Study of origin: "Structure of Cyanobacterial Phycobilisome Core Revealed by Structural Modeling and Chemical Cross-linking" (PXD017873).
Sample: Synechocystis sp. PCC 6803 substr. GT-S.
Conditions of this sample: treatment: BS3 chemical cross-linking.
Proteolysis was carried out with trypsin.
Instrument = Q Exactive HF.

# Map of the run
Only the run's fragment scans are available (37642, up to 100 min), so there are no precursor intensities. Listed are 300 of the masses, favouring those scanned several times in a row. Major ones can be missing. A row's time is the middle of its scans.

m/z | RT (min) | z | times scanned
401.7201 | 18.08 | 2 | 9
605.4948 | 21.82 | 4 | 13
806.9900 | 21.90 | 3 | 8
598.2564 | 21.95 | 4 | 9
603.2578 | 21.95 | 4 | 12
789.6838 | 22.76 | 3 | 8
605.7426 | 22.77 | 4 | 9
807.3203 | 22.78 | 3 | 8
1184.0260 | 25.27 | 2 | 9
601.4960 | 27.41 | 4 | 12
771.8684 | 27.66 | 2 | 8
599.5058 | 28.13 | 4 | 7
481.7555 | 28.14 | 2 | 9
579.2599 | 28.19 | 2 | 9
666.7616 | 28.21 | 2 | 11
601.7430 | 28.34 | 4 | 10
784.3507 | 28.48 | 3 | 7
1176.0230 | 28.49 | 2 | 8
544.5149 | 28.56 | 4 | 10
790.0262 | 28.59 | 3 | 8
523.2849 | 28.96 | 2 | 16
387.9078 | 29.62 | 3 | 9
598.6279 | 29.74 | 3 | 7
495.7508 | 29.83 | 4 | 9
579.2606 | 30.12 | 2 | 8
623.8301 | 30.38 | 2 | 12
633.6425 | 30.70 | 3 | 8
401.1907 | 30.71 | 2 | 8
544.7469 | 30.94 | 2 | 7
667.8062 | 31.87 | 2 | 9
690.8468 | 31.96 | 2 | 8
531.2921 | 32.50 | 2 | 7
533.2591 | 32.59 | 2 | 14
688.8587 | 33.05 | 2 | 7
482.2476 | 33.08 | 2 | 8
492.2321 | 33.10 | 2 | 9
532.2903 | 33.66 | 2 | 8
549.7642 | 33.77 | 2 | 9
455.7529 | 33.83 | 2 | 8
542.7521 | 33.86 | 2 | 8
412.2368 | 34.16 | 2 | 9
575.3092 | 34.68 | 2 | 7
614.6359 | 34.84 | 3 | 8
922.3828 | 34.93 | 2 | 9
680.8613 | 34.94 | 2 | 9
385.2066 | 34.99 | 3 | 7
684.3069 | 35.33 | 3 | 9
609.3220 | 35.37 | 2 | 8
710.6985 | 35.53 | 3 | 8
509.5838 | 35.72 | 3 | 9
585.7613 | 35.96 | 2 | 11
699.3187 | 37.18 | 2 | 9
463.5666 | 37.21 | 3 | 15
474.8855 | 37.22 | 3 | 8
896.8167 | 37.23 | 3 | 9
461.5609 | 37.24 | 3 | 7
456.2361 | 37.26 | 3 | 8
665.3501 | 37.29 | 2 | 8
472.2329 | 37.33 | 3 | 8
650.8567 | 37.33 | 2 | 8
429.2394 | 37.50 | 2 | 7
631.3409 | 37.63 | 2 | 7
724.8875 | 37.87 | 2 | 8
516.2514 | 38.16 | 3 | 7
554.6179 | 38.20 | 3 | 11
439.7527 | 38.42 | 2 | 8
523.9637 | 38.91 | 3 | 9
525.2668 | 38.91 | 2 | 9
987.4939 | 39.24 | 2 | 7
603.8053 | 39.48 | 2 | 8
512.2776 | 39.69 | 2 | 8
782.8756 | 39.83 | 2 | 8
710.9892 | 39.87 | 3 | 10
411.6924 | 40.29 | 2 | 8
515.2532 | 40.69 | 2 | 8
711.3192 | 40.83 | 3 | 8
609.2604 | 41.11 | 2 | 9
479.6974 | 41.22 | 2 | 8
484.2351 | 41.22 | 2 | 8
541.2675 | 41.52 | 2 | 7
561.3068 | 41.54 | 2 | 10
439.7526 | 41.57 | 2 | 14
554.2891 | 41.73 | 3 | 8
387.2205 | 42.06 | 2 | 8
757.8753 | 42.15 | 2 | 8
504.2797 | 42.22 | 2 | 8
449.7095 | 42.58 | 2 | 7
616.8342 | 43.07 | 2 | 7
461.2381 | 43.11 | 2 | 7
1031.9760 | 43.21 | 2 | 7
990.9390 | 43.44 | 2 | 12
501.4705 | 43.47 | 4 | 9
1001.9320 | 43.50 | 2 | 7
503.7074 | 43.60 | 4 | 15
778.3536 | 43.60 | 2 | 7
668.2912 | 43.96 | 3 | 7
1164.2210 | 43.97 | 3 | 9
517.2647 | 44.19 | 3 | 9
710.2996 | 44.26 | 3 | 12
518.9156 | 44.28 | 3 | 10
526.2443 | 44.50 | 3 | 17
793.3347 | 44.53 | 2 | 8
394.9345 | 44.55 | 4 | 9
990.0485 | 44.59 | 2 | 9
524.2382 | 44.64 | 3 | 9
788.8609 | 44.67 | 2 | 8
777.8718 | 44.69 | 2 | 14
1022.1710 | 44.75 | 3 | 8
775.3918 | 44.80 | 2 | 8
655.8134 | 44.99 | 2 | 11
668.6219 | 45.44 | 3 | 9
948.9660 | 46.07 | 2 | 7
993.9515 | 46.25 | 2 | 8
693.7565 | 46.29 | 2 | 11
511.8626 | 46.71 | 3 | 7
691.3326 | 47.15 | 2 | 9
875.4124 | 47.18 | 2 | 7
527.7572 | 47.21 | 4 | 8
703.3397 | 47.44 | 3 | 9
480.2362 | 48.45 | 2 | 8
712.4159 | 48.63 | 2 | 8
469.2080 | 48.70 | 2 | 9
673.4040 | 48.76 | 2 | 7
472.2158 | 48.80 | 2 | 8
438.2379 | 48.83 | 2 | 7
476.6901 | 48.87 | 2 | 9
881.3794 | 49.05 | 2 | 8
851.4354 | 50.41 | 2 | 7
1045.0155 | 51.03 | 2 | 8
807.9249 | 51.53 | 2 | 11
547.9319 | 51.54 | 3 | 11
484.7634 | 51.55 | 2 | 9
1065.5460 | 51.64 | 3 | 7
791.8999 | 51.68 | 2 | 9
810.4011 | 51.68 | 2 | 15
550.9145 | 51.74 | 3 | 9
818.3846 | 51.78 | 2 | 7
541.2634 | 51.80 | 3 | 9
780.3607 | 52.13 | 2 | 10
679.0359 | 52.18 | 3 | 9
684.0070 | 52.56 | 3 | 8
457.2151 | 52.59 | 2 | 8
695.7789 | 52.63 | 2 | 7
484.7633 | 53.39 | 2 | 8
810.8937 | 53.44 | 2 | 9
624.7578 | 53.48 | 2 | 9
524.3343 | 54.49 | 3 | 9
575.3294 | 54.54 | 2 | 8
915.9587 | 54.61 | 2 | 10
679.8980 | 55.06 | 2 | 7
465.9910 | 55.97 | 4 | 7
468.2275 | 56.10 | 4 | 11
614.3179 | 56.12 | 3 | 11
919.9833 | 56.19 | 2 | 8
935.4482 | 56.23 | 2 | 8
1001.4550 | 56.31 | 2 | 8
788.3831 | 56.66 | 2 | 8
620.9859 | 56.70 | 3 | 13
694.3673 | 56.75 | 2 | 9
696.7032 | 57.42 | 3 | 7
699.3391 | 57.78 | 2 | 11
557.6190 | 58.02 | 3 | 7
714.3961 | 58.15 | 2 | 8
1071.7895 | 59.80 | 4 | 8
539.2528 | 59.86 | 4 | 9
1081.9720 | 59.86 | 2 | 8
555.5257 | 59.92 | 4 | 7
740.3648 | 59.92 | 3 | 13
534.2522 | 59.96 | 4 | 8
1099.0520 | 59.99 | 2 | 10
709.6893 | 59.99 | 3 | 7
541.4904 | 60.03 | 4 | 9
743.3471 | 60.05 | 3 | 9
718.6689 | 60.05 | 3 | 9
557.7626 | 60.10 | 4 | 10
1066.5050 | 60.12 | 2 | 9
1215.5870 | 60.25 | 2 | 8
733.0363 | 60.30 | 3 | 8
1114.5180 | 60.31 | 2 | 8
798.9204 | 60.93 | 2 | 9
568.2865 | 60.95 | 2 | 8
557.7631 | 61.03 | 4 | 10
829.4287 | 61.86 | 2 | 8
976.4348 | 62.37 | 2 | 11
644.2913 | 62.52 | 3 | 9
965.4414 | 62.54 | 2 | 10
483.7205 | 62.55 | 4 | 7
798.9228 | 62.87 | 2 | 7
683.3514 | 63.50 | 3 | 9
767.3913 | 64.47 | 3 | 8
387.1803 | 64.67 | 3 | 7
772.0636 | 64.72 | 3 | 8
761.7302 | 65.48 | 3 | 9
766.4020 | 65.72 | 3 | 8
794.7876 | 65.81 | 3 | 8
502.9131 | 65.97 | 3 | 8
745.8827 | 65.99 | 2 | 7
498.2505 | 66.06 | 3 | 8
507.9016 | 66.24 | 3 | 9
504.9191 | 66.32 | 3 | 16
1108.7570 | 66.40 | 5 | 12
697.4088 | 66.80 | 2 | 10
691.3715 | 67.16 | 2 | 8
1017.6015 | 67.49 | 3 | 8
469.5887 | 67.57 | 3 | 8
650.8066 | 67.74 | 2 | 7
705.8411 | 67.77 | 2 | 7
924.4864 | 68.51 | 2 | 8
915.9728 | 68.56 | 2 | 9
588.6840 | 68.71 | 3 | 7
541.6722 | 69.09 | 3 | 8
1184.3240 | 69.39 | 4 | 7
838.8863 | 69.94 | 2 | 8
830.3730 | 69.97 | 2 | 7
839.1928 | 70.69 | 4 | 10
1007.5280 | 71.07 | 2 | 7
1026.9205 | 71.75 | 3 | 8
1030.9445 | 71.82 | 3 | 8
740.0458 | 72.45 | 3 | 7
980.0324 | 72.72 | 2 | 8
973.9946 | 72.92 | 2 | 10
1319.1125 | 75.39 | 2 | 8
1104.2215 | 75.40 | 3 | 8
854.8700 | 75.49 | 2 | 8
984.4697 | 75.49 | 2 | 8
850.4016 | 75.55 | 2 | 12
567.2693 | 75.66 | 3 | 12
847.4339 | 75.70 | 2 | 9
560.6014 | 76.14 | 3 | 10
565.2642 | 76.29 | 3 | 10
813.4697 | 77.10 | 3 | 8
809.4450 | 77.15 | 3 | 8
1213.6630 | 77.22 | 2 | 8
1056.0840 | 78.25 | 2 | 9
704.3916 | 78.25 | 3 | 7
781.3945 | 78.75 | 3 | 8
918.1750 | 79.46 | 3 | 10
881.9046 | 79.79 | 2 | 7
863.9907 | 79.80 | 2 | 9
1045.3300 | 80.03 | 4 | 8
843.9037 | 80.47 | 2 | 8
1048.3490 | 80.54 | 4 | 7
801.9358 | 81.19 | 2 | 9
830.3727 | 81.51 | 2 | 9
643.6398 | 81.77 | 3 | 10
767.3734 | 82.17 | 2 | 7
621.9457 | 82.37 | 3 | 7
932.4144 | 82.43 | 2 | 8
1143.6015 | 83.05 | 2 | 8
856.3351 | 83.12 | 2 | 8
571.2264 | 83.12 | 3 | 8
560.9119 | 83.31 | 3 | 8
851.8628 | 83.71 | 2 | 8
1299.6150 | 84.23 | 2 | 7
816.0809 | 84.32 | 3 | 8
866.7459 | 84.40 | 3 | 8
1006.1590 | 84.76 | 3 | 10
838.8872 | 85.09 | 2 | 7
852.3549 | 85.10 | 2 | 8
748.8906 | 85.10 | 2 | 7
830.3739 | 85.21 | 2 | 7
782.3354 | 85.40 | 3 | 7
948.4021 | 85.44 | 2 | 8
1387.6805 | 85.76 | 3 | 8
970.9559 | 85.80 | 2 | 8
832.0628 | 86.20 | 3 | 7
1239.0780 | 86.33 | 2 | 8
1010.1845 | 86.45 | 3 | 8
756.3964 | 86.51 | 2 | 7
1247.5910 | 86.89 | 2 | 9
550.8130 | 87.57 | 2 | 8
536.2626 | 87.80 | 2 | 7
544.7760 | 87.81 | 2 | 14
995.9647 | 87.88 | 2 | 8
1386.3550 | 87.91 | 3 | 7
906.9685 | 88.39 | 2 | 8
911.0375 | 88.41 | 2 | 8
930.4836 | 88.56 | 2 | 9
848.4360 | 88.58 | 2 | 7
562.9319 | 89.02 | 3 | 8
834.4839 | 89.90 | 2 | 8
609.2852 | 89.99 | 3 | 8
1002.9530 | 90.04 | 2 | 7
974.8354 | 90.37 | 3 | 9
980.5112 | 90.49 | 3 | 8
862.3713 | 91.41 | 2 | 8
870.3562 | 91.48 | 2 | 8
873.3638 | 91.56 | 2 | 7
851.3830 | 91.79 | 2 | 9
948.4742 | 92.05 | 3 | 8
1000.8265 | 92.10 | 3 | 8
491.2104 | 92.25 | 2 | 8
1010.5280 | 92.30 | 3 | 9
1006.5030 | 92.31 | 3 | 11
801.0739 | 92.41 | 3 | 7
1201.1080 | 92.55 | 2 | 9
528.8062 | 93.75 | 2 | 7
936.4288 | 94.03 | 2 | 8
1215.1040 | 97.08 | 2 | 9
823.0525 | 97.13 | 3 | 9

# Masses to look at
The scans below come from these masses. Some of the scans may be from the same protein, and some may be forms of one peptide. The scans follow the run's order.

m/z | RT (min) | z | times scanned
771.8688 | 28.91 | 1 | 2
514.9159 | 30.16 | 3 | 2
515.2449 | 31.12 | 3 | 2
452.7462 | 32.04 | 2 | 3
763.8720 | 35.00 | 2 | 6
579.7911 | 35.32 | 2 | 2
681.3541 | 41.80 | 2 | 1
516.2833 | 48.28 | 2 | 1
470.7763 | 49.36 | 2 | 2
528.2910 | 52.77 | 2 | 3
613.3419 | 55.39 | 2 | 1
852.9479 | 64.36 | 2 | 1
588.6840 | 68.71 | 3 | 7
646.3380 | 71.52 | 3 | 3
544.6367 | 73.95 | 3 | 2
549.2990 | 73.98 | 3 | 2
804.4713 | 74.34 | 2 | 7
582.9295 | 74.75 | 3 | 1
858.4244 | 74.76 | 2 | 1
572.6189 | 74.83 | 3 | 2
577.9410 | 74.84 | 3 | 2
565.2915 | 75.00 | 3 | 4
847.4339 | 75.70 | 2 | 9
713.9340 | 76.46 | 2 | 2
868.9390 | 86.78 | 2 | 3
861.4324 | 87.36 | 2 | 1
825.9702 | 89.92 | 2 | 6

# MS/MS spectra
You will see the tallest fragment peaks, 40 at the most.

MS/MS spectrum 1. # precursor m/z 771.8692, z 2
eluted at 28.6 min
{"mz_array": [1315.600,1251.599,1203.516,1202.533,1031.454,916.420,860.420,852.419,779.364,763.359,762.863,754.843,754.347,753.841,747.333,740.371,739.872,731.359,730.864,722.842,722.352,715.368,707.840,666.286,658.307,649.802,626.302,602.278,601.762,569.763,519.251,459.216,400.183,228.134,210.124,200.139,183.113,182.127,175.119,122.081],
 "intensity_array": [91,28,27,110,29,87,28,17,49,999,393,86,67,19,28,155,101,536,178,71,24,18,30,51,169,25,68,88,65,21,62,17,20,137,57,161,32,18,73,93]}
ID: QVLGNDHLM(+15.99)SQER
How sure: very strong, 99%
Source protein: Phycobilisome 32.1 kDa linker polypeptide, phycocyanin-associated, rod 2 (cpcC2, P73204)
Peak identities:
y1	175.119
a2	200.139
b2-H2O	210.124
b2	228.134
internal LGND	400.183
y4	519.251
y10-CH4SO++	569.763
y10++	601.762
y11-CH4SO++	626.302
y11++	658.307
y5	666.286
y12++	707.840
y6-CH4SO	715.368
prec-CH4SO++	739.872
prec-CH4SO++ iso1	740.371
b7-NH3	747.333
prec-H2O++	762.863
prec-NH3++	763.359
y6	779.364
b8-NH3	860.420
y7	916.420
y8	1031.454
y10	1202.533
y11-CH4SO	1251.599
y11	1315.600

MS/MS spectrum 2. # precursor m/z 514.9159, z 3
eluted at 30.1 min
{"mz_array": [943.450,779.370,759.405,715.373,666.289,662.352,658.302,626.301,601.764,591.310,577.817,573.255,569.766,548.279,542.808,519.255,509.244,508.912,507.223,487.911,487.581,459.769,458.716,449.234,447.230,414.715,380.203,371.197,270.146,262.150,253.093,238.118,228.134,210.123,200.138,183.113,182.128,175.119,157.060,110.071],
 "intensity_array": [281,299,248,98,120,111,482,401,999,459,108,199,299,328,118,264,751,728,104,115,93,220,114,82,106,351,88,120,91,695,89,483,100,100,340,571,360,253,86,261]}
The same neutral mass as scan 1, in a different charge state. The peaks in common include scan 1's b2, y1, y4, y5, y6, y10++ and y11++.
ID: QVLGNDHLM(+15.99)SQER
How sure: very strong, 99%
Source protein: Phycobilisome 32.1 kDa linker polypeptide, phycocyanin-associated, rod 2 (cpcC2, P73204)
Peak identities:
H immonium	110.071
y1	175.119
a2	200.138
b2-H2O	210.123
b2	228.134
internal DH	253.093
y7++	458.716
y8-H2O++	507.223
prec-H2O+++	508.912
prec-NH3+++	509.244
y4	519.255
y10-CH4SO++	569.766
y9++	573.255
y10++	601.764
y11++	658.302
y5	666.289
y6-CH4SO	715.373
y6	779.370

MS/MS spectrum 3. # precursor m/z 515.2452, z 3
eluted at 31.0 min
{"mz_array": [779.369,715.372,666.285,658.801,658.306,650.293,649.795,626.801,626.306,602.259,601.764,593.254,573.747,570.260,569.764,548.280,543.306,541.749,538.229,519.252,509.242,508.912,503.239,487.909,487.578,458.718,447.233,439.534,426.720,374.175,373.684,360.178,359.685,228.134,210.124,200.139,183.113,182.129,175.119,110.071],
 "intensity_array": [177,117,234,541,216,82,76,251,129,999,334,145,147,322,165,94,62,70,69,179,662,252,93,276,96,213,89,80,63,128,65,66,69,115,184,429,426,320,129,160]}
Against scan 2, the neutral mass is about 0.99 Da heavier. The peaks in common include scan 2's b2, y1, y4, y5, y6 and y7++. Moved by the same mass, divided by the ion's charge: scan 2's y9++ to 573.747, y10++ to 602.259, y11++ to 658.801.
ID: QVLGN(+0.98)DHLM(+15.99)SQER
How sure: strong, 95%
Source protein: Phycobilisome 32.1 kDa linker polypeptide, phycocyanin-associated, rod 2 (cpcC2, P73204)
Peak identities:
H immonium	110.071
y1	175.119
a2	200.139
b2-H2O	210.124
b2	228.134
b7-H2O++	374.175
y7-CH4SO++	426.720
y11+++	439.534
y7++	458.718
prec-H2O+++	509.242
y4	519.252
y9-CH4SO++	541.749
y10-CH4SO++	570.260
y9++	573.747
y10-H2O++	593.254
y10++	602.259
y11-CH4SO++	626.801
y11-H2O++	649.795
y11-NH3++	650.293
y11++	658.801
y5	666.285
y6-CH4SO	715.372
y6	779.369

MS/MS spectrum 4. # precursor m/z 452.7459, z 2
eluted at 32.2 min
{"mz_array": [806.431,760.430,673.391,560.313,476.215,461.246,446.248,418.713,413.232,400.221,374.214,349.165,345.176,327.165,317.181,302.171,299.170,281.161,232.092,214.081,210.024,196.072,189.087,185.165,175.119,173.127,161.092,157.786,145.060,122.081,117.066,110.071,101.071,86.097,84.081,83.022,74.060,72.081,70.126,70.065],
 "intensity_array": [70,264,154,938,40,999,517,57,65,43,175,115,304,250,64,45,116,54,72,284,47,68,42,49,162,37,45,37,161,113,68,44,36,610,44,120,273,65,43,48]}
ID: (+43.01)-TSLVSAQR
How sure: strong, 90%
Source protein: Phycobilisome 32.1 kDa linker polypeptide, phycocyanin-associated, rod 2 (cpcC2, P73204)
Peak identities:
V immonium	72.081
T immonium	74.060
L/I immonium	86.097
Q immonium	101.071
a1	117.066
b1	145.060
y1	175.119
b2-H2O	214.081
b2	232.092
a3	317.181
b3-H2O	327.165
b3	345.176
y3	374.214
y4	461.246
y5	560.313
y6	673.391
y7	760.430

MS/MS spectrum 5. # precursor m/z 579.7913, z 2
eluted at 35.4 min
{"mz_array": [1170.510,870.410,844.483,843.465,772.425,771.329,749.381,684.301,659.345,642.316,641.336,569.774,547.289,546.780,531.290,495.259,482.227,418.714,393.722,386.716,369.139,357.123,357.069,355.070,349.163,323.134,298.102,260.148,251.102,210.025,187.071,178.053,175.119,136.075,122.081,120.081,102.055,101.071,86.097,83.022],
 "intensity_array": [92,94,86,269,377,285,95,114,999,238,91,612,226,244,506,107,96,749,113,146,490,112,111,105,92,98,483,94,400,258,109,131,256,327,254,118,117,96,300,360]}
ID: EGEALQELNR
How sure: very strong, 99%
Source protein: Carboxysome assembly protein CcmM (ccmM, P72758)
Peak identities:
L/I immonium	86.097
Q immonium	101.071
a1	102.055
y1	175.119
b2	187.071
b3-H2O	298.102
b4-H2O	369.139
y6++	386.716
b5-H2O	482.227
y4	531.290
y5-H2O	641.336
y5-NH3	642.316
y5	659.345
y6	772.425
y7	843.465
b8	870.410

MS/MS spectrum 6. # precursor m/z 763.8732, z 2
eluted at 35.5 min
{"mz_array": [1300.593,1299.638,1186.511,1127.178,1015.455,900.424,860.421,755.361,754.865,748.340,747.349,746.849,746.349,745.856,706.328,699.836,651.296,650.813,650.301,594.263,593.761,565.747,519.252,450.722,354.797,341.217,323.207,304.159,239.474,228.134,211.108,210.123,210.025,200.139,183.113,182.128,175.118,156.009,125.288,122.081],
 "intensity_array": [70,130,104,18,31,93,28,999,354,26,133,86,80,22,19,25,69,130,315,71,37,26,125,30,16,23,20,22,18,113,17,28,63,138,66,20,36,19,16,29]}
Against scan 1, the neutral mass is about 15.99 Da lighter. Recurring here: scan 1's b2, y1 and y4. Moved by the same mass, divided by the ion's charge: scan 1's y5 to 650.301, y7 to 900.424, y8 to 1015.455, y10++ to 593.761, y12++ to 699.836.
ID: QVLGNDHLMSQER
How sure: very strong, 99%
Source protein: Phycobilisome 32.1 kDa linker polypeptide, phycocyanin-associated, rod 2 (cpcC2, P73204)
Peak identities:
y1	175.118
a2	200.139
b2-H2O	210.123
b2-NH3	211.108
b2	228.134
y2	304.159
b3-H2O	323.207
b3	341.217
y7++	450.722
y4	519.252
y10++	593.761
y5	650.301
y12++	699.836
b7-H2O	746.349
b7-NH3	747.349
prec-H2O++	754.865
prec-NH3++	755.361
b8-NH3	860.421
y7	900.424
y8	1015.455
y10	1186.511

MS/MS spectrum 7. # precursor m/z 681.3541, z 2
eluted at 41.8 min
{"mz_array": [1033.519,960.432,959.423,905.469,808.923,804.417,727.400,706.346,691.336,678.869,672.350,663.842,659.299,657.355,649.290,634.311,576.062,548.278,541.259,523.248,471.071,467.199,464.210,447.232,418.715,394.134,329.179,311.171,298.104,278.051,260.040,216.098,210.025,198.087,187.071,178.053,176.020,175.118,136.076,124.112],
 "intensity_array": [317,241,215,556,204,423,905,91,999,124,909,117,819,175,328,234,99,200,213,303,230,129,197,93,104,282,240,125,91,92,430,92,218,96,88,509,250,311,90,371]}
ID: QSLQTLGGISSDR
How sure: very strong, 99%
Source protein: Protein FLAP1 homolog A (flpA, P74433)
Peak identities:
y1	175.118
b2-H2O	198.087
b2	216.098
b3-H2O	311.171
b3	329.179
y4	464.210
b5-NH3	541.259
y6	634.311
prec-H2O++	672.350
y7	691.336
y8	804.417
y9	905.469
y10	1033.519

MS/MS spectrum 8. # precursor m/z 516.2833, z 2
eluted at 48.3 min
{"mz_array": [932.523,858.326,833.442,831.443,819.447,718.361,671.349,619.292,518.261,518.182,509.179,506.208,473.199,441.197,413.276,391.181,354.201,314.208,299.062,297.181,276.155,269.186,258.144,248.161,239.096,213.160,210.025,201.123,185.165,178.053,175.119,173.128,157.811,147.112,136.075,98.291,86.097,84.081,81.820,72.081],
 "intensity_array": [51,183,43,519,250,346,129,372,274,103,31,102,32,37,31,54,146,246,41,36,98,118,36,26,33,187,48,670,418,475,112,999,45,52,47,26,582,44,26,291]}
ID: SLLVLDDEK
How sure: very strong, 99%
Source protein: Slr6110 protein (slr6110, Q6YRP4)
Peak identities:
V immonium	72.081
K-NH3 immonium	84.081
L/I immonium	86.097
y1	147.112
a2	173.128
internal LV-CO	185.165
b2	201.123
internal LV	213.160
y2-H2O	258.144
y2	276.155
b3	314.208
y3	391.181
b4	413.276
y4	506.208
y5	619.292
y6	718.361
y7	831.443

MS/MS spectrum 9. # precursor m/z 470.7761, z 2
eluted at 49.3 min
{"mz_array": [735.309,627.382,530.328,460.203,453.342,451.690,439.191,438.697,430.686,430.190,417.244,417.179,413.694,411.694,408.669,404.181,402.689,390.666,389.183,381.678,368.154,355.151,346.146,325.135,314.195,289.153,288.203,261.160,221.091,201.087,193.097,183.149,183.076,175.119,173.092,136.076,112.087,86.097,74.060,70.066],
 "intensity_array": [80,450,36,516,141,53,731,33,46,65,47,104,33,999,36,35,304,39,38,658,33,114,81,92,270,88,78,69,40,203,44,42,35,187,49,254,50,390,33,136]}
ID: EAIPLELR
How sure: very strong, 99%
Source protein: Phycobilisome 32.1 kDa linker polypeptide, phycocyanin-associated, rod 2 (cpcC2, P73204)
Peak identities:
P immonium	70.066
L/I immonium	86.097
R-NH3 immonium	112.087
a2	173.092
y1	175.119
b2-H2O	183.076
b2	201.087
y2	288.203
y5++	314.195
y3	417.244
y4	530.328
y5	627.382

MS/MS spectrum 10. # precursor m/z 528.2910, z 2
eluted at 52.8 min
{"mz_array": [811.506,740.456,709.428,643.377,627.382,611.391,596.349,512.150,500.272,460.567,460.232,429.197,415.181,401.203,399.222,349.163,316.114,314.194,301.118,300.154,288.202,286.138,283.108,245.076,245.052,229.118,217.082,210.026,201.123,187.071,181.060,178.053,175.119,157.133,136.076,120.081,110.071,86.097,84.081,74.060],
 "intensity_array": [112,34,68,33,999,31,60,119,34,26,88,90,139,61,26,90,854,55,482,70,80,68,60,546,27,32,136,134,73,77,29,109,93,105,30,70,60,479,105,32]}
Against scan 9, the neutral mass is about 115.03 Da heavier. Shared peaks include scan 9's y1, y2, y5 and y5++. Shifted by that mass: scan 9's b2 to 316.114 (b3 here).
ID: DEAIPLELR
How sure: strong, 95%
Source protein: Phycobilisome 32.1 kDa linker polypeptide, phycocyanin-associated, rod 2 (cpcC2, P73204)
Peak identities:
L/I immonium	86.097
y1	175.119
a2	217.082
b2	245.076
y2	288.202
y5++	314.194
b3	316.114
a4	401.203
b4	429.197
y5	627.382
y7	811.506

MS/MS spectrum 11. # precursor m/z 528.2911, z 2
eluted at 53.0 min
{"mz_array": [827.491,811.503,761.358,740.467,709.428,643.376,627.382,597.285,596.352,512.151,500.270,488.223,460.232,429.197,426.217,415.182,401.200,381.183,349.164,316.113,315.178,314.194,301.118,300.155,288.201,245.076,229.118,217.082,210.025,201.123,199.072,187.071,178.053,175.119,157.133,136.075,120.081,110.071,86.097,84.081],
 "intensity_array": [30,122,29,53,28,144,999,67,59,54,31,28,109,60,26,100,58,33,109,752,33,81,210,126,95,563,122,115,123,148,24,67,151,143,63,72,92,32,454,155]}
The same precursor as scan 10 and at about the same time. Recurring here: that scan's b2, b3, b4, y1, y2, y5, y5++ and y7.
ID: DEAIPLELR
How sure: very strong, 98%
Source protein: Phycobilisome 32.1 kDa linker polypeptide, phycocyanin-associated, rod 2 (cpcC2, P73204)
Peak identities:
L/I immonium	86.097
y1	175.119
a2	217.082
b2	245.076
y2	288.201
y5++	314.194
b3	316.113
a4	401.200
b4	429.197
y5	627.382
y6	740.467
y7	811.503

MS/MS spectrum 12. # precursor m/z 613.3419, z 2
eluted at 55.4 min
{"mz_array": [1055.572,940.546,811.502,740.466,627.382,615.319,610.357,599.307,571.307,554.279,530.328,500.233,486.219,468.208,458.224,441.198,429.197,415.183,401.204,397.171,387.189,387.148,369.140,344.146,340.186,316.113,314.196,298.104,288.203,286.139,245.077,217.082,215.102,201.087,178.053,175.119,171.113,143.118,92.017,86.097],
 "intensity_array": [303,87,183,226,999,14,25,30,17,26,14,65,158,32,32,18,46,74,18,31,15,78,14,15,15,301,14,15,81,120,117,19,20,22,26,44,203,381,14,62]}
Compared with scan 11, the neutral mass is about 170.10 Da heavier. Recurring here: scan 11's y1, y2, y5, y5++, y6 and y7. Moved by the same mass: scan 11's b2 to 415.183 (b4 here), b3 to 486.219 (b5 here), b4 to 599.307 (b6 here).
ID: AVDEAIPLELR
How sure: very strong, 99%
Source protein: Phycobilisome 32.1 kDa linker polypeptide, phycocyanin-associated, rod 2 (cpcC2, P73204)
Peak identities:
L/I immonium	86.097
a2	143.118
b2	171.113
y1	175.119
internal EA	201.087
internal VD	215.102
internal DE-CO	217.082
internal DE	245.077
b3	286.139
y2	288.203
internal DEA-H2O	298.104
y5++	314.196
internal DEA	316.113
internal PLE	340.186
internal VDE	344.146
a4	387.189
b4-H2O	397.171
b4	415.183
internal DEAI	429.197
a5	458.224
b5-H2O	468.208
b5	486.219
y4	530.328
a6	571.307
b6	599.307
y5-NH3	610.357
y5	627.382
y6	740.466
y7	811.502
y8	940.546
y9	1055.572

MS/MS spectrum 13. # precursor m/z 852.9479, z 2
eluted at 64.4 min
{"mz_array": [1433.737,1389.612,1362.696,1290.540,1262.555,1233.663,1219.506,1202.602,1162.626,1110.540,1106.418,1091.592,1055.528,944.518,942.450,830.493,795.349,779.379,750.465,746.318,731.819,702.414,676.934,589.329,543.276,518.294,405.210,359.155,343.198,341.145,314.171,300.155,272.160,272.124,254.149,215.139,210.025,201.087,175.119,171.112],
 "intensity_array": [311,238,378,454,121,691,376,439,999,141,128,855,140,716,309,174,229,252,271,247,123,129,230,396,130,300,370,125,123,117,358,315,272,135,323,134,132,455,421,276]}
ID: LSAAEAAFNQLALTER
How sure: very strong, 99%
Source protein: Protein FLAP1 homolog A (flpA, P74433)
Peak identities:
y1	175.119
internal AE	201.087
internal LT	215.139
b3-H2O	254.149
internal AAE	272.124
b3	272.160
b4	343.198
internal SAAE	359.155
y3	405.210
y4	518.294
b6	543.276
y5	589.329
y6	702.414
y8	944.518
y9	1091.592
y10	1162.626
y11	1233.663
y12	1362.696
y13	1433.737

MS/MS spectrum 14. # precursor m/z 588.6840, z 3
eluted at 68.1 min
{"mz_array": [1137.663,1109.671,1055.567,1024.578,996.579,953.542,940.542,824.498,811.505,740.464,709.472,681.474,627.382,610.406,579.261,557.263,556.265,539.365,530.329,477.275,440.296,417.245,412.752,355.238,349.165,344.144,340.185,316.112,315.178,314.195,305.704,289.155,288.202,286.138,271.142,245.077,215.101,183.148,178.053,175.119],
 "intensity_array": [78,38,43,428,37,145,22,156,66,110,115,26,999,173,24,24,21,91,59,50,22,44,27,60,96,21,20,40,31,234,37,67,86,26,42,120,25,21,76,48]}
Compared with scan 12, this peptide measures about 538.36 Da heavier. Shared peaks include scan 12's y2, y4, y5, y5++, y6, y7, y8 and y9. Moved by the same mass: that scan's b2 to 709.472 (b7 here), b3 to 824.498 (b8 here), b4 to 953.542 (b9 here), b5 to 1024.578 (b10 here), b6 to 1137.663 (b11 here).
ID: RLGIVAVDEAIPLELR
How sure: very strong, 99%
Source protein: Phycobilisome 32.1 kDa linker polypeptide, phycocyanin-associated, rod 2 (cpcC2, P73204)
Peak identities:
y1	175.119
internal VD	215.101
internal DE	245.077
internal AVD	286.138
y2	288.202
b6++	305.704
y5++	314.195
internal DEA	316.112
internal PLE	340.185
internal VDE	344.144
b7++	355.238
b8++	412.752
y3	417.245
b4	440.296
b9++	477.275
y4	530.329
b5	539.365
b6	610.406
y5	627.382
a7	681.474
b7	709.472
y6	740.464
y7	811.505
b8	824.498
y8	940.542
b9	953.542
a10	996.579
b10	1024.578
y9	1055.567
a11	1109.671
b11	1137.663

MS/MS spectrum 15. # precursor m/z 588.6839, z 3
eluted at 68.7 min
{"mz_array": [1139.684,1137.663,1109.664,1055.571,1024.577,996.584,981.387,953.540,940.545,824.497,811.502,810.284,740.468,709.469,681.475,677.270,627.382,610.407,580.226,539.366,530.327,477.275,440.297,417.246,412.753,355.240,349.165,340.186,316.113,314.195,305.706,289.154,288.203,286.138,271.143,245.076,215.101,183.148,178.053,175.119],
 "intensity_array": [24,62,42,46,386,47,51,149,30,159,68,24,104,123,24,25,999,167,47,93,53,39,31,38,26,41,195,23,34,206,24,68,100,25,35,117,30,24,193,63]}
Same precursor as scan 14. The peaks in common include scan 14's y3, y4, y5, y5++, y6, y7, y8 and y9.
ID: RLGIVAVDEAIPLELR
How sure: very strong, 99%
Source protein: Phycobilisome 32.1 kDa linker polypeptide, phycocyanin-associated, rod 2 (cpcC2, P73204)
Peak identities:
y1	175.119
internal VD	215.101
internal DE	245.076
internal AVD	286.138
y2	288.203
b6++	305.706
y5++	314.195
internal DEA	316.113
internal PLE	340.186
b7++	355.240
b8++	412.753
y3	417.246
b4	440.297
b9++	477.275
y4	530.327
b5	539.366
b6	610.407
y5	627.382
a7	681.475
b7	709.469
y6	740.468
y7	811.502
b8	824.497
y8	940.545
b9	953.540
a10	996.584
b10	1024.577
y9	1055.571
a11	1109.664
b11	1137.663

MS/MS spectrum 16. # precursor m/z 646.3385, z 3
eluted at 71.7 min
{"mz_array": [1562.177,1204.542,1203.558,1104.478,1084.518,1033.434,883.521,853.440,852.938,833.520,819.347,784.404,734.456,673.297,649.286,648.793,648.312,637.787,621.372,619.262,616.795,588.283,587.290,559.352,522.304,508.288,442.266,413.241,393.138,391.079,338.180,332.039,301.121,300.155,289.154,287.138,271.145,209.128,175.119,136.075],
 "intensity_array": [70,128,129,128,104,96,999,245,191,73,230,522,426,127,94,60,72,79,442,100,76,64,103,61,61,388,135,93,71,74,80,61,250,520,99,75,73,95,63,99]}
ID: SRSTEEEVDAVILAVYR
How sure: very strong, 99%
Source protein: Phycobilisome 32.1 kDa linker polypeptide, phycocyanin-associated, rod 2 (cpcC2, P73204)
Peak identities:
Y immonium	136.075
y1	175.119
y2	338.180
y4	508.288
y5	621.372
y6	734.456
b7	819.347
y7	833.520
b9	1033.434
b10	1104.478
b11	1203.558

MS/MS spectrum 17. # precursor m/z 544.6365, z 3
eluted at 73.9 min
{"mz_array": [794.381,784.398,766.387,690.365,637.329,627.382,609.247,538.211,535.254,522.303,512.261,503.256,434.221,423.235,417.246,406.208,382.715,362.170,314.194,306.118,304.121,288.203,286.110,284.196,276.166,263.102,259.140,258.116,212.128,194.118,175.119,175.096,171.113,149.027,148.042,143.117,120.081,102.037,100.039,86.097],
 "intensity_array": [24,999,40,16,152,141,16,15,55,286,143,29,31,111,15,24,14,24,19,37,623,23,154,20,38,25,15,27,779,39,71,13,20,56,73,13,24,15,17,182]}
ID: LGIVAVDEAIPLELR with an aluminium ion in place of three protons (+23.958 Da) (unlocalised)
How sure: weak, 40%
Source protein: Phycobilisome 32.1 kDa linker polypeptide, phycocyanin-associated, rod 2 (cpcC2, P73204), if the peptide is right
Peak identities:
L/I immonium	86.097
a2	143.117
b2	171.113
y1	175.119
b3	284.196
y2	288.203
y5++	314.194
y3	417.246
y5	627.382

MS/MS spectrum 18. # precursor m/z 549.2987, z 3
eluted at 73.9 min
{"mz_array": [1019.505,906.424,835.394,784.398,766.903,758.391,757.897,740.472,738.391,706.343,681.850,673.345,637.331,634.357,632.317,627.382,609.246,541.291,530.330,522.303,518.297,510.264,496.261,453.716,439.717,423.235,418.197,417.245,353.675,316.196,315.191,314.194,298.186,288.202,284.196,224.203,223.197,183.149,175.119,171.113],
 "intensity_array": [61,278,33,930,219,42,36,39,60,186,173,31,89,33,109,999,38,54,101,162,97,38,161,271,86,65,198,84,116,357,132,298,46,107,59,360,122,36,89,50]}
Relative to scan 15, this peptide measures about 118.16 Da lighter. Recurring here: that scan's y1, y2, y3, y4, y5, y5++ and y6. Shifted by that mass: that scan's b8 to 706.343 (b7 here), b9 to 835.394 (b8 here), b10 to 906.424 (b9 here), b11 to 1019.505 (b10 here).
ID: LGIVAVDEAIPLELR + a calcium ion in place of two protons (+37.947 Da) (site open)
How sure: strong, 90%
Source protein: Phycobilisome 32.1 kDa linker polypeptide, phycocyanin-associated, rod 2 (cpcC2, P73204)
Peak identities:
b2	171.113
y1	175.119
b3	284.196
y2	288.202
y5++	314.194
y3	417.245
y4	530.330
y5	627.382
y11++	632.317
y12++	681.850
b7	706.343
y13++	738.391
y6	740.472
y14-H2O++	757.897
y14-NH3++	758.391
y14++	766.903
b8	835.394
b9	906.424
b10	1019.505

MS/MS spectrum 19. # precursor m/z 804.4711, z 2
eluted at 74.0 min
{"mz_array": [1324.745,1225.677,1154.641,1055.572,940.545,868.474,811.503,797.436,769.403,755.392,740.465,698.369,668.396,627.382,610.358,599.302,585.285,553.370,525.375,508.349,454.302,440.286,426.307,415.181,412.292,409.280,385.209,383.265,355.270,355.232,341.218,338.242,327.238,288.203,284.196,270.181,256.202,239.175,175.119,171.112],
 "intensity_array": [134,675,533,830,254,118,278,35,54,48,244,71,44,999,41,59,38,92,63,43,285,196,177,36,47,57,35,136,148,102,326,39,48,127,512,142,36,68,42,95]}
Against scan 18, this peptide measures about 37.95 Da lighter. Recurring here: that scan's b2, b3, y1, y2, y5 and y6. Moved by the same mass: that scan's b7 to 668.396, b8 to 797.436, b9 to 868.474.
ID: LGIVAVDEAIPLELR
How sure: very strong, 99%
Source protein: Phycobilisome 32.1 kDa linker polypeptide, phycocyanin-associated, rod 2 (cpcC2, P73204)
Peak identities:
b2	171.112
y1	175.119
a3	256.202
internal GIV	270.181
b3	284.196
y2	288.203
internal GIVA	341.218
a4	355.270
b4	383.265
internal VAVD	385.209
internal AVDE	415.181
a5	426.307
b5	454.302
a6	525.375
b6	553.370
y5-NH3	610.358
y5	627.382
b7	668.396
y6	740.465
b8	797.436
y7	811.503
b9	868.474
y8	940.545
y9	1055.572
y10	1154.641
y11	1225.677
y12	1324.745

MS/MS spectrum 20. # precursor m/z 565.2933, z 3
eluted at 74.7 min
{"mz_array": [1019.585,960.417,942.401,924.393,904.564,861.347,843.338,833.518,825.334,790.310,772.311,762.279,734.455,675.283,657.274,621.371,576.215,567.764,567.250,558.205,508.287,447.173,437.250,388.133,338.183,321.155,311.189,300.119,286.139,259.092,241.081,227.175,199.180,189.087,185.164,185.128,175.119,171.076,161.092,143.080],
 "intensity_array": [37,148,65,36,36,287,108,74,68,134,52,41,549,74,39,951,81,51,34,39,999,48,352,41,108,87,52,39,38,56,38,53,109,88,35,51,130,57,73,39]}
Relative to scan 16, this peptide measures about 243.14 Da lighter. Shared peaks include scan 16's y1, y2, y4, y5, y6 and y7. Moved by the same mass: scan 16's b7 to 576.215 (b5 here), b9 to 790.310 (b7 here), b10 to 861.347 (b8 here), b11 to 960.417 (b9 here).
ID: STEEEVDAVILAVYR
How sure: very strong, 99%
Source protein: Phycobilisome 32.1 kDa linker polypeptide, phycocyanin-associated, rod 2 (cpcC2, P73204)
Peak identities:
a2	161.092
b2-H2O	171.076
y1	175.119
internal LA	185.128
b2	189.087
internal IL-CO	199.180
internal IL	227.175
internal EE-H2O	241.081
internal EE	259.092
internal VDA	286.139
b3-H2O	300.119
y5++	311.189
y2-NH3	321.155
y2	338.183
internal EEE	388.133
y3	437.250
b4	447.173
y4	508.287
b5-H2O	558.205
b5	576.215
y5	621.371
b6-H2O	657.274
b6	675.283
y6	734.455
b7	790.310
y7	833.518
b8-H2O	843.338
b8	861.347
y8	904.564
b9-H2O	942.401
b9	960.417
y9	1019.585

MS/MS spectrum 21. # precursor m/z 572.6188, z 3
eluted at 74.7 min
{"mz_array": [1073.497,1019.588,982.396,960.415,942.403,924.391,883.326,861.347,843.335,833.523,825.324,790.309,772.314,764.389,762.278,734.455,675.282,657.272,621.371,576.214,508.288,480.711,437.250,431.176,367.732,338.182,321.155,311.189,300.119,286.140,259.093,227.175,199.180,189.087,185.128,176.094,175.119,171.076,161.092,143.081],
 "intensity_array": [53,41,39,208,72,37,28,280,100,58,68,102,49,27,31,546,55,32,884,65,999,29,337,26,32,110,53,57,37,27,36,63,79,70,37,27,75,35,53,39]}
ID: none found

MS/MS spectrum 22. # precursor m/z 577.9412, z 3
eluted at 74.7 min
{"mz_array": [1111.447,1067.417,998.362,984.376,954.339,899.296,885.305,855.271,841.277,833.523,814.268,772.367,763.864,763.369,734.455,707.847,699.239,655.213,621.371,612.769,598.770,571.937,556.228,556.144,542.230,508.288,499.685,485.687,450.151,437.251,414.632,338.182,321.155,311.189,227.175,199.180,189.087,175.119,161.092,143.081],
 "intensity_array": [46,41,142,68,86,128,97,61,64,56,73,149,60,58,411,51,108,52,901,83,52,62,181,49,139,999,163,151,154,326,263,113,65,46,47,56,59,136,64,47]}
Compared with scan 20, this peptide measures about 37.94 Da heavier. Recurring here: that scan's y1, y2, y3, y4, y5, y5++, y6 and y7. Shifted by that mass: scan 20's b8 to 899.296, b9 to 998.362.
ID: STEEEVDAVILAVYR, carrying a calcium ion in place of two protons (+37.947 Da) at an undetermined site
How sure: strong, 90%
Source protein: Phycobilisome 32.1 kDa linker polypeptide, phycocyanin-associated, rod 2 (cpcC2, P73204)
Peak identities:
a2	161.092
y1	175.119
b2	189.087
internal IL-CO	199.180
internal IL	227.175
y5++	311.189
y2-NH3	321.155
y2	338.182
y3	437.251
y4	508.288
prec-H2O+++	571.937
y5	621.371
y12++	707.847
y6	734.455
y13-H2O++	763.369
y13-H2O++ iso1	763.864
y13++	772.367
y7	833.523
b8	899.296
b9	998.362
b10	1111.447

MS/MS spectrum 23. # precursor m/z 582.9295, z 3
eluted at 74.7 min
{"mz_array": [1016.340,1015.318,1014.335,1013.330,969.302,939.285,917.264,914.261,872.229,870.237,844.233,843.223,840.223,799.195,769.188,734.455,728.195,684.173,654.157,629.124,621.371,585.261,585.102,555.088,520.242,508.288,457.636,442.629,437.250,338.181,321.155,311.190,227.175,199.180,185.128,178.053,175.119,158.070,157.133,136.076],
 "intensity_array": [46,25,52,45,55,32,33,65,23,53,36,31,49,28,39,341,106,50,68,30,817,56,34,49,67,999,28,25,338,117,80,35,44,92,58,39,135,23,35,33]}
Relative to scan 20, this peptide measures about 52.91 Da heavier. Recurring here: that scan's y1, y2, y3, y4, y5, y5++ and y6. Shifted by that mass: that scan's b5 to 629.124, b6 to 728.195, b7 to 843.223, b8 to 914.261, b9 to 1013.330.
ID: STEEEVDAVILAVYR and an iron(III) ion in place of three protons (+52.911 Da), position not fixed by the fragments
How sure: strong, 90%
Source protein: Phycobilisome 32.1 kDa linker polypeptide, phycocyanin-associated, rod 2 (cpcC2, P73204)
Peak identities:
Y immonium	136.076
internal LA-CO	157.133
y1	175.119
internal LA	185.128
internal IL-CO	199.180
internal IL	227.175
y5++	311.190
y2-NH3	321.155
y2	338.181
y3	437.250
y4	508.288
y5	621.371
b5	629.124
b6	728.195
y6	734.455
b7	843.223
b8	914.261
b9	1013.330
b9 iso1	1014.335

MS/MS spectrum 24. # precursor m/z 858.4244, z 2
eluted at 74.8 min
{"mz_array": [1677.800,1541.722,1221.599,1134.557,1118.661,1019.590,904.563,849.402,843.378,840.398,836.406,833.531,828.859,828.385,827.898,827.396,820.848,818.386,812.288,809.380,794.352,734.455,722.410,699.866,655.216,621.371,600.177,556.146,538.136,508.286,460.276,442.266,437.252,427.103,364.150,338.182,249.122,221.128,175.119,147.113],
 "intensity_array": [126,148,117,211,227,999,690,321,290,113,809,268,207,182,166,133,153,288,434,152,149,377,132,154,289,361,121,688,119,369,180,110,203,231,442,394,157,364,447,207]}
Compared with scan 20, this peptide measures about 21.98 Da heavier. Recurring here: scan 20's y2, y3, y4, y5, y6, y7, y8 and y9. Moved by the same mass: that scan's b7 to 812.288.
ID: STEEEVDAVILAVYR plus a sodium ion in place of a proton (+21.982 Da), site not determined
How sure: strong, 90%
Source protein: Phycobilisome 32.1 kDa linker polypeptide, phycocyanin-associated, rod 2 (cpcC2, P73204)
Peak identities:
y1	175.119
y2	338.182
y3	437.252
y4	508.286
y5	621.371
y6	734.455
b7	812.288
y7	833.531
y8	904.563
y9	1019.590
y10	1118.661
b14	1541.722

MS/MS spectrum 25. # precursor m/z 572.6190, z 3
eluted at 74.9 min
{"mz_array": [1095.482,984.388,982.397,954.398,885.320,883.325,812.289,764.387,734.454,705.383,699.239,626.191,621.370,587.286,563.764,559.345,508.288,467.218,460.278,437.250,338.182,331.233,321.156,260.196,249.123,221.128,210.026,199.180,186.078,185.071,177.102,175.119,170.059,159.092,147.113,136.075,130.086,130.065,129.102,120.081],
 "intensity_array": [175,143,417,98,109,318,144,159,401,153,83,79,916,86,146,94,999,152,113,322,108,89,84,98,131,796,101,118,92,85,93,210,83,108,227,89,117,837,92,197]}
Same neutral mass as scan 24, in a different charge state and at about the same time. A modification may sit on another residue here, which would move the fragments between the two sites. Shared peaks include that scan's b7, y1, y2, y3, y4, y5 and y6.
ID: STEEEVDAVILAVYR with a sodium ion in place of a proton (+21.982 Da) (unlocalised)
How sure: strong, 90%
Source protein: Phycobilisome 32.1 kDa linker polypeptide, phycocyanin-associated, rod 2 (cpcC2, P73204)
Peak identities:
Y immonium	136.075
y1	175.119
y2-NH3	321.156
y2	338.182
y3	437.250
y4	508.288
y5	621.370
y6	734.454
y13++	764.387
b7	812.289
b8	883.325
a9	954.398
b9	982.397
b10	1095.482

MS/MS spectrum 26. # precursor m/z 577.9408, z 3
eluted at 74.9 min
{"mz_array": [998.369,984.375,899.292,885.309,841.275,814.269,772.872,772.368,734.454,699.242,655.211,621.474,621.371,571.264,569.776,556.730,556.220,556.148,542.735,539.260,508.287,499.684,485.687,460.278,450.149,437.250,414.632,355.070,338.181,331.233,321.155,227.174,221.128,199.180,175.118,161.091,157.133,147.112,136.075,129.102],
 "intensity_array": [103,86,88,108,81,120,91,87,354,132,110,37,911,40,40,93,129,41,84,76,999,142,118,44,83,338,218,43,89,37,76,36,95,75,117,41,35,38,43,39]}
The same precursor as scan 22 and at about the same time. Shared peaks include that scan's b9, y1, y2, y3, y4, y5, y6 and y13++.
ID: STEEEVDAVILAVYR, carrying a calcium ion in place of two protons (+37.947 Da) at an undetermined site
How sure: strong, 90%
Source protein: Phycobilisome 32.1 kDa linker polypeptide, phycocyanin-associated, rod 2 (cpcC2, P73204)
Peak identities:
Y immonium	136.075
a2	161.091
y1	175.118
internal IL-CO	199.180
internal IL	227.174
y2-NH3	321.155
y2	338.181
y3	437.250
y4	508.287
y5	621.371
y6	734.454
y13++	772.368
y13++ iso1	772.872
b8	899.292
b9	998.369

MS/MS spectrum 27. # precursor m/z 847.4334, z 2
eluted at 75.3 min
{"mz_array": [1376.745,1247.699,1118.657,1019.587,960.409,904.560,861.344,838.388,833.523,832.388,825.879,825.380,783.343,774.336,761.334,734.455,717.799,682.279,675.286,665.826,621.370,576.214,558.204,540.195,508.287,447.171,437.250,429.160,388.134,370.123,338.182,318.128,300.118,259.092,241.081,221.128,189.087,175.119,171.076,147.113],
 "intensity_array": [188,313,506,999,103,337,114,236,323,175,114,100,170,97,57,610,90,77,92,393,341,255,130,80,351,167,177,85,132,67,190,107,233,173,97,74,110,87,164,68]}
Same neutral mass as scan 20, at another charge. Shared peaks include scan 20's y2, y3, y4, y5, y6, y7, y8 and y9.
ID: STEEEVDAVILAVYR
How sure: very strong, 99%
Source protein: Phycobilisome 32.1 kDa linker polypeptide, phycocyanin-associated, rod 2 (cpcC2, P73204)
Peak identities:
b2-H2O	171.076
y1	175.119
b2	189.087
internal EE-H2O	241.081
internal EE	259.092
b3-H2O	300.118
b3	318.128
y2	338.182
internal EEE-H2O	370.123
internal EEE	388.134
b4-H2O	429.160
y3	437.250
b4	447.171
y4	508.287
b5-H2O	558.204
b5	576.214
y5	621.370
b6	675.286
y6	734.455
y7	833.523
b8	861.344
y8	904.560
b9	960.409
y9	1019.587
y10	1118.657
y11	1247.699
y12	1376.745

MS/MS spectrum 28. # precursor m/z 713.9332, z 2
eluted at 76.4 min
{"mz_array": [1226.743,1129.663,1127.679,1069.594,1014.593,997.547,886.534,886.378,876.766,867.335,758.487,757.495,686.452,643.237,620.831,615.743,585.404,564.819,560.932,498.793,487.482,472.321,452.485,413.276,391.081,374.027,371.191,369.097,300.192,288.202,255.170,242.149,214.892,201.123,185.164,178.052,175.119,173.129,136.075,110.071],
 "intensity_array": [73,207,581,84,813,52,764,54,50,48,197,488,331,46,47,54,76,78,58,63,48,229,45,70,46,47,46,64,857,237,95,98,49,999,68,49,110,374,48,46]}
ID: SLVLQEATLALLR
How sure: very strong, 99%
Source protein: Protein FLAP1 homolog A (flpA, P74433)
Peak identities:
a2	173.129
y1	175.119
b2	201.123
internal LQ	242.149
y2	288.202
b3	300.192
internal LQE	371.191
b4	413.276
y4	472.321
y9-H2O++	498.793
y5	585.404
y6	686.452
y7	757.495
y8	886.534
y9	1014.593
y10	1127.679
y11	1226.743

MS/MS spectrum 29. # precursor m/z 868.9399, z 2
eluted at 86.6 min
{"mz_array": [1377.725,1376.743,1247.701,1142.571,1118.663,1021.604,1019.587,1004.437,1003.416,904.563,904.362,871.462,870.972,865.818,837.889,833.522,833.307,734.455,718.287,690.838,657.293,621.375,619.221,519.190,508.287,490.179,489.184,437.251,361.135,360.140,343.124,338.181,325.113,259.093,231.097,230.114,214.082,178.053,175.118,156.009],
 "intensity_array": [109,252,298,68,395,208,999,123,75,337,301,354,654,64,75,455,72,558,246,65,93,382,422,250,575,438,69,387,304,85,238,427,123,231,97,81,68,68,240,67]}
Relative to scan 20, this peptide measures about 43.01 Da heavier. Recurring here: scan 20's y2, y3, y4, y5, y6, y7, y8 and y9. Moved by the same mass: scan 20's b4 to 490.179, b5 to 619.221, b6 to 718.287, b7 to 833.307, b8 to 904.362.
ID: (+43.01)-STEEEVDAVILAVYR
How sure: strong, 90%
Source protein: Phycobilisome 32.1 kDa linker polypeptide, phycocyanin-associated, rod 2 (cpcC2, P73204)
Peak identities:
y1	175.118
b2-H2O	214.082
internal TE	231.097
internal EE	259.093
y2	338.181
b3-H2O	343.124
internal TEE	360.140
b3	361.135
y3	437.251
internal TEEE	489.184
b4	490.179
y4	508.287
b5	619.221
y5	621.375
b6	718.287
y6	734.455
b7	833.307
y7	833.522
b8	904.362
y8	904.563
b9	1003.416
y9	1019.587
y10	1118.663
y11	1247.701
y12	1376.743

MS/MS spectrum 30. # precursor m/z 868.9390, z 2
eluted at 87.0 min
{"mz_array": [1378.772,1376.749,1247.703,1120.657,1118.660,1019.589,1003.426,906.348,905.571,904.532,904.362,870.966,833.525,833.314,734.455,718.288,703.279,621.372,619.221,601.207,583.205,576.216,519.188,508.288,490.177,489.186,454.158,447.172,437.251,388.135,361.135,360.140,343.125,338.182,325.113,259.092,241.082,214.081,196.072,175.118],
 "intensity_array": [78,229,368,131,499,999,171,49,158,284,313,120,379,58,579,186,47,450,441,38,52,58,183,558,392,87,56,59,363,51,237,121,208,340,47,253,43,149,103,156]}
Same precursor as scan 29 and at about the same time. The peaks in common include that scan's y4, y5, y6, y7, y9, y10, y11 and y12.
ID: (+43.01)-STEEEVDAVILAVYR
How sure: strong, 90%
Source protein: Phycobilisome 32.1 kDa linker polypeptide, phycocyanin-associated, rod 2 (cpcC2, P73204)
Peak identities:
y1	175.118
b2-H2O	214.081
internal EE-H2O	241.082
internal EE	259.092
y2	338.182
b3-H2O	343.125
internal TEE	360.140
b3	361.135
internal EEE	388.135
y3	437.251
internal TEEE	489.186
b4	490.177
y4	508.288
b5-H2O	601.207
b5	619.221
y5	621.372
b6	718.288
y6	734.455
b7	833.314
y7	833.525
b8	904.362
b9	1003.426
y9	1019.589
y10	1118.660
y11	1247.703
y12	1376.749

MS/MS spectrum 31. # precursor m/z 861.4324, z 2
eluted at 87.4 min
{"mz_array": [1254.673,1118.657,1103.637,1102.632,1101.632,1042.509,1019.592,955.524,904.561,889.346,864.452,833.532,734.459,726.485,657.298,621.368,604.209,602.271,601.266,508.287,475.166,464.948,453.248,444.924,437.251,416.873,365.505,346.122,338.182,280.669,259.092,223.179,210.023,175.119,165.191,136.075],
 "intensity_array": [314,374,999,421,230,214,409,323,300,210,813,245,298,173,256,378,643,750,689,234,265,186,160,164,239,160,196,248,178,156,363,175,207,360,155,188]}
Against scan 20, the neutral mass is about 27.99 Da heavier. The peaks in common include that scan's y2, y3, y4, y5, y6, y7, y8 and y9. Moved by the same mass: scan 20's b4 to 475.166, b5 to 604.209, b8 to 889.346.
ID: (+27.99)-STEEEVDAVILAVYR
How sure: moderate, 70%
Next best: S(+27.99)TEEEVDAVILAVYR [very weak, 15%]; ST(+27.99)EEEVDAVILAVYR [very weak, 5%]
Source protein: Phycobilisome 32.1 kDa linker polypeptide, phycocyanin-associated, rod 2 (cpcC2, P73204)
Peak identities under the best match:
Y immonium	136.075
y1	175.119
internal EE	259.092
y2	338.182
b3	346.122
y3	437.251
b4	475.166
y4	508.287
b5	604.209
y5	621.368
y6	734.459
y7	833.532
b8	889.346
y8	904.561
y9	1019.592
y10-NH3	1101.632
y10	1118.657

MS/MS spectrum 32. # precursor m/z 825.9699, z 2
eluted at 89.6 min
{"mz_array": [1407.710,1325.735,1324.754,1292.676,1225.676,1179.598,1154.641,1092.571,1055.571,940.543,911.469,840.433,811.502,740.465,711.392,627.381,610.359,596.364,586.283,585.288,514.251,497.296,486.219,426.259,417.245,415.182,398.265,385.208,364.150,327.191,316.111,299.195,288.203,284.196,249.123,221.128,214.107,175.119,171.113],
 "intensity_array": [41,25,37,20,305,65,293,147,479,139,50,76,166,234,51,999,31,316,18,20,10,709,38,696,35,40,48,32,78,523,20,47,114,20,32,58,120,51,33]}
ID: (+43.01)-LGIVAVDEAIPLELR
How sure: very weak, 35%
Source protein: Phycobilisome 32.1 kDa linker polypeptide, phycocyanin-associated, rod 2 (cpcC2, P73204), if the peptide is right
Peak identities:
internal GI	171.113
y1	175.119
internal IVA	284.196
y2	288.203
internal DEA	316.111
internal VAVD	385.208
internal AVDE	415.182
y3	417.245
y5-NH3	610.359
y5	627.381
y6	740.465
y7	811.502
y8	940.543
y9	1055.571
y10	1154.641
y11	1225.676
y12	1324.754

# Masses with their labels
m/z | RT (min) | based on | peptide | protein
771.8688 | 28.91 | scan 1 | QVLGNDHLM(+15.99)SQER | cpcC2
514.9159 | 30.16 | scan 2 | QVLGNDHLM(+15.99)SQER | cpcC2
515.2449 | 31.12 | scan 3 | QVLGN(+0.98)DHLM(+15.99)SQER | cpcC2
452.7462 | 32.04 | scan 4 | (+43.01)-TSLVSAQR | cpcC2
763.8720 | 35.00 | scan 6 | QVLGNDHLMSQER | cpcC2
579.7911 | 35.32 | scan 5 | EGEALQELNR | ccmM
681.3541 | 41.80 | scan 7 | QSLQTLGGISSDR | flpA
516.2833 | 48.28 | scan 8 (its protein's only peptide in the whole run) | SLLVLDDEK | Slr6110 protein (Q6YRP4) (rests on one peptide)
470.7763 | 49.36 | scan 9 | EAIPLELR | cpcC2
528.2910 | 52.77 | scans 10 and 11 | DEAIPLELR | cpcC2
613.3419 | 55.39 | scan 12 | AVDEAIPLELR | cpcC2
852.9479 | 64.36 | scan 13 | LSAAEAAFNQLALTER | flpA
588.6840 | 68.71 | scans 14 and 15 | RLGIVAVDEAIPLELR | cpcC2
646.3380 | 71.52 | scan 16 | SRSTEEEVDAVILAVYR | cpcC2
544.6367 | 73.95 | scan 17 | LGIVAVDEAIPLELR, carrying an aluminium ion in place of three protons (+23.958 Da) at an undetermined site (only a guess) | cpcC2, if the peptide is right
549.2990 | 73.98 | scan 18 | LGIVAVDEAIPLELR + a calcium ion in place of two protons (+37.947 Da) (site open) | cpcC2
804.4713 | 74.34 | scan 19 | LGIVAVDEAIPLELR | cpcC2
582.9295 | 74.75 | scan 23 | STEEEVDAVILAVYR with an iron(III) ion in place of three protons (+52.911 Da) (unlocalised) | cpcC2
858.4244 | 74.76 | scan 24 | STEEEVDAVILAVYR plus a sodium ion in place of a proton (+21.982 Da), site not determined | cpcC2
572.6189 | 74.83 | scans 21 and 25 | STEEEVDAVILAVYR, carrying a sodium ion in place of a proton (+21.982 Da) at an undetermined site | cpcC2
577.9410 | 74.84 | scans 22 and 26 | STEEEVDAVILAVYR and a calcium ion in place of two protons (+37.947 Da), position not fixed by the fragments | cpcC2
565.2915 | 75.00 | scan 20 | STEEEVDAVILAVYR | cpcC2
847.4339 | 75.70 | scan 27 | STEEEVDAVILAVYR | cpcC2
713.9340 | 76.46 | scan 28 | SLVLQEATLALLR | flpA
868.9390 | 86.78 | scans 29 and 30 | (+43.01)-STEEEVDAVILAVYR | cpcC2
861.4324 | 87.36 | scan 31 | (+27.99)-STEEEVDAVILAVYR (site uncertain) | cpcC2
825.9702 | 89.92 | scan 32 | (+43.01)-LGIVAVDEAIPLELR (only a guess) | cpcC2, if the peptide is right

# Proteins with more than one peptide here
- Scans 1, 2, 3, 4, 6, 9, 10, 11, 12, 14, 15, 16, 18, 19, 20, 22, 23, 24, 25, 26, 27, 29, 30 and 31: 9 peptides of Phycobilisome 32.1 kDa linker polypeptide, phycocyanin-associated, rod 2 (cpcC2, P73204). These scans cover residues 2-54 of its 273 residues. Scans 17 and 32 may belong here too.
- Scans 7, 13 and 28: 3 peptides of Protein FLAP1 homolog A (flpA, P74433). These scans cover residues 180-192, 209-224 and 289-301 of its 333 residues.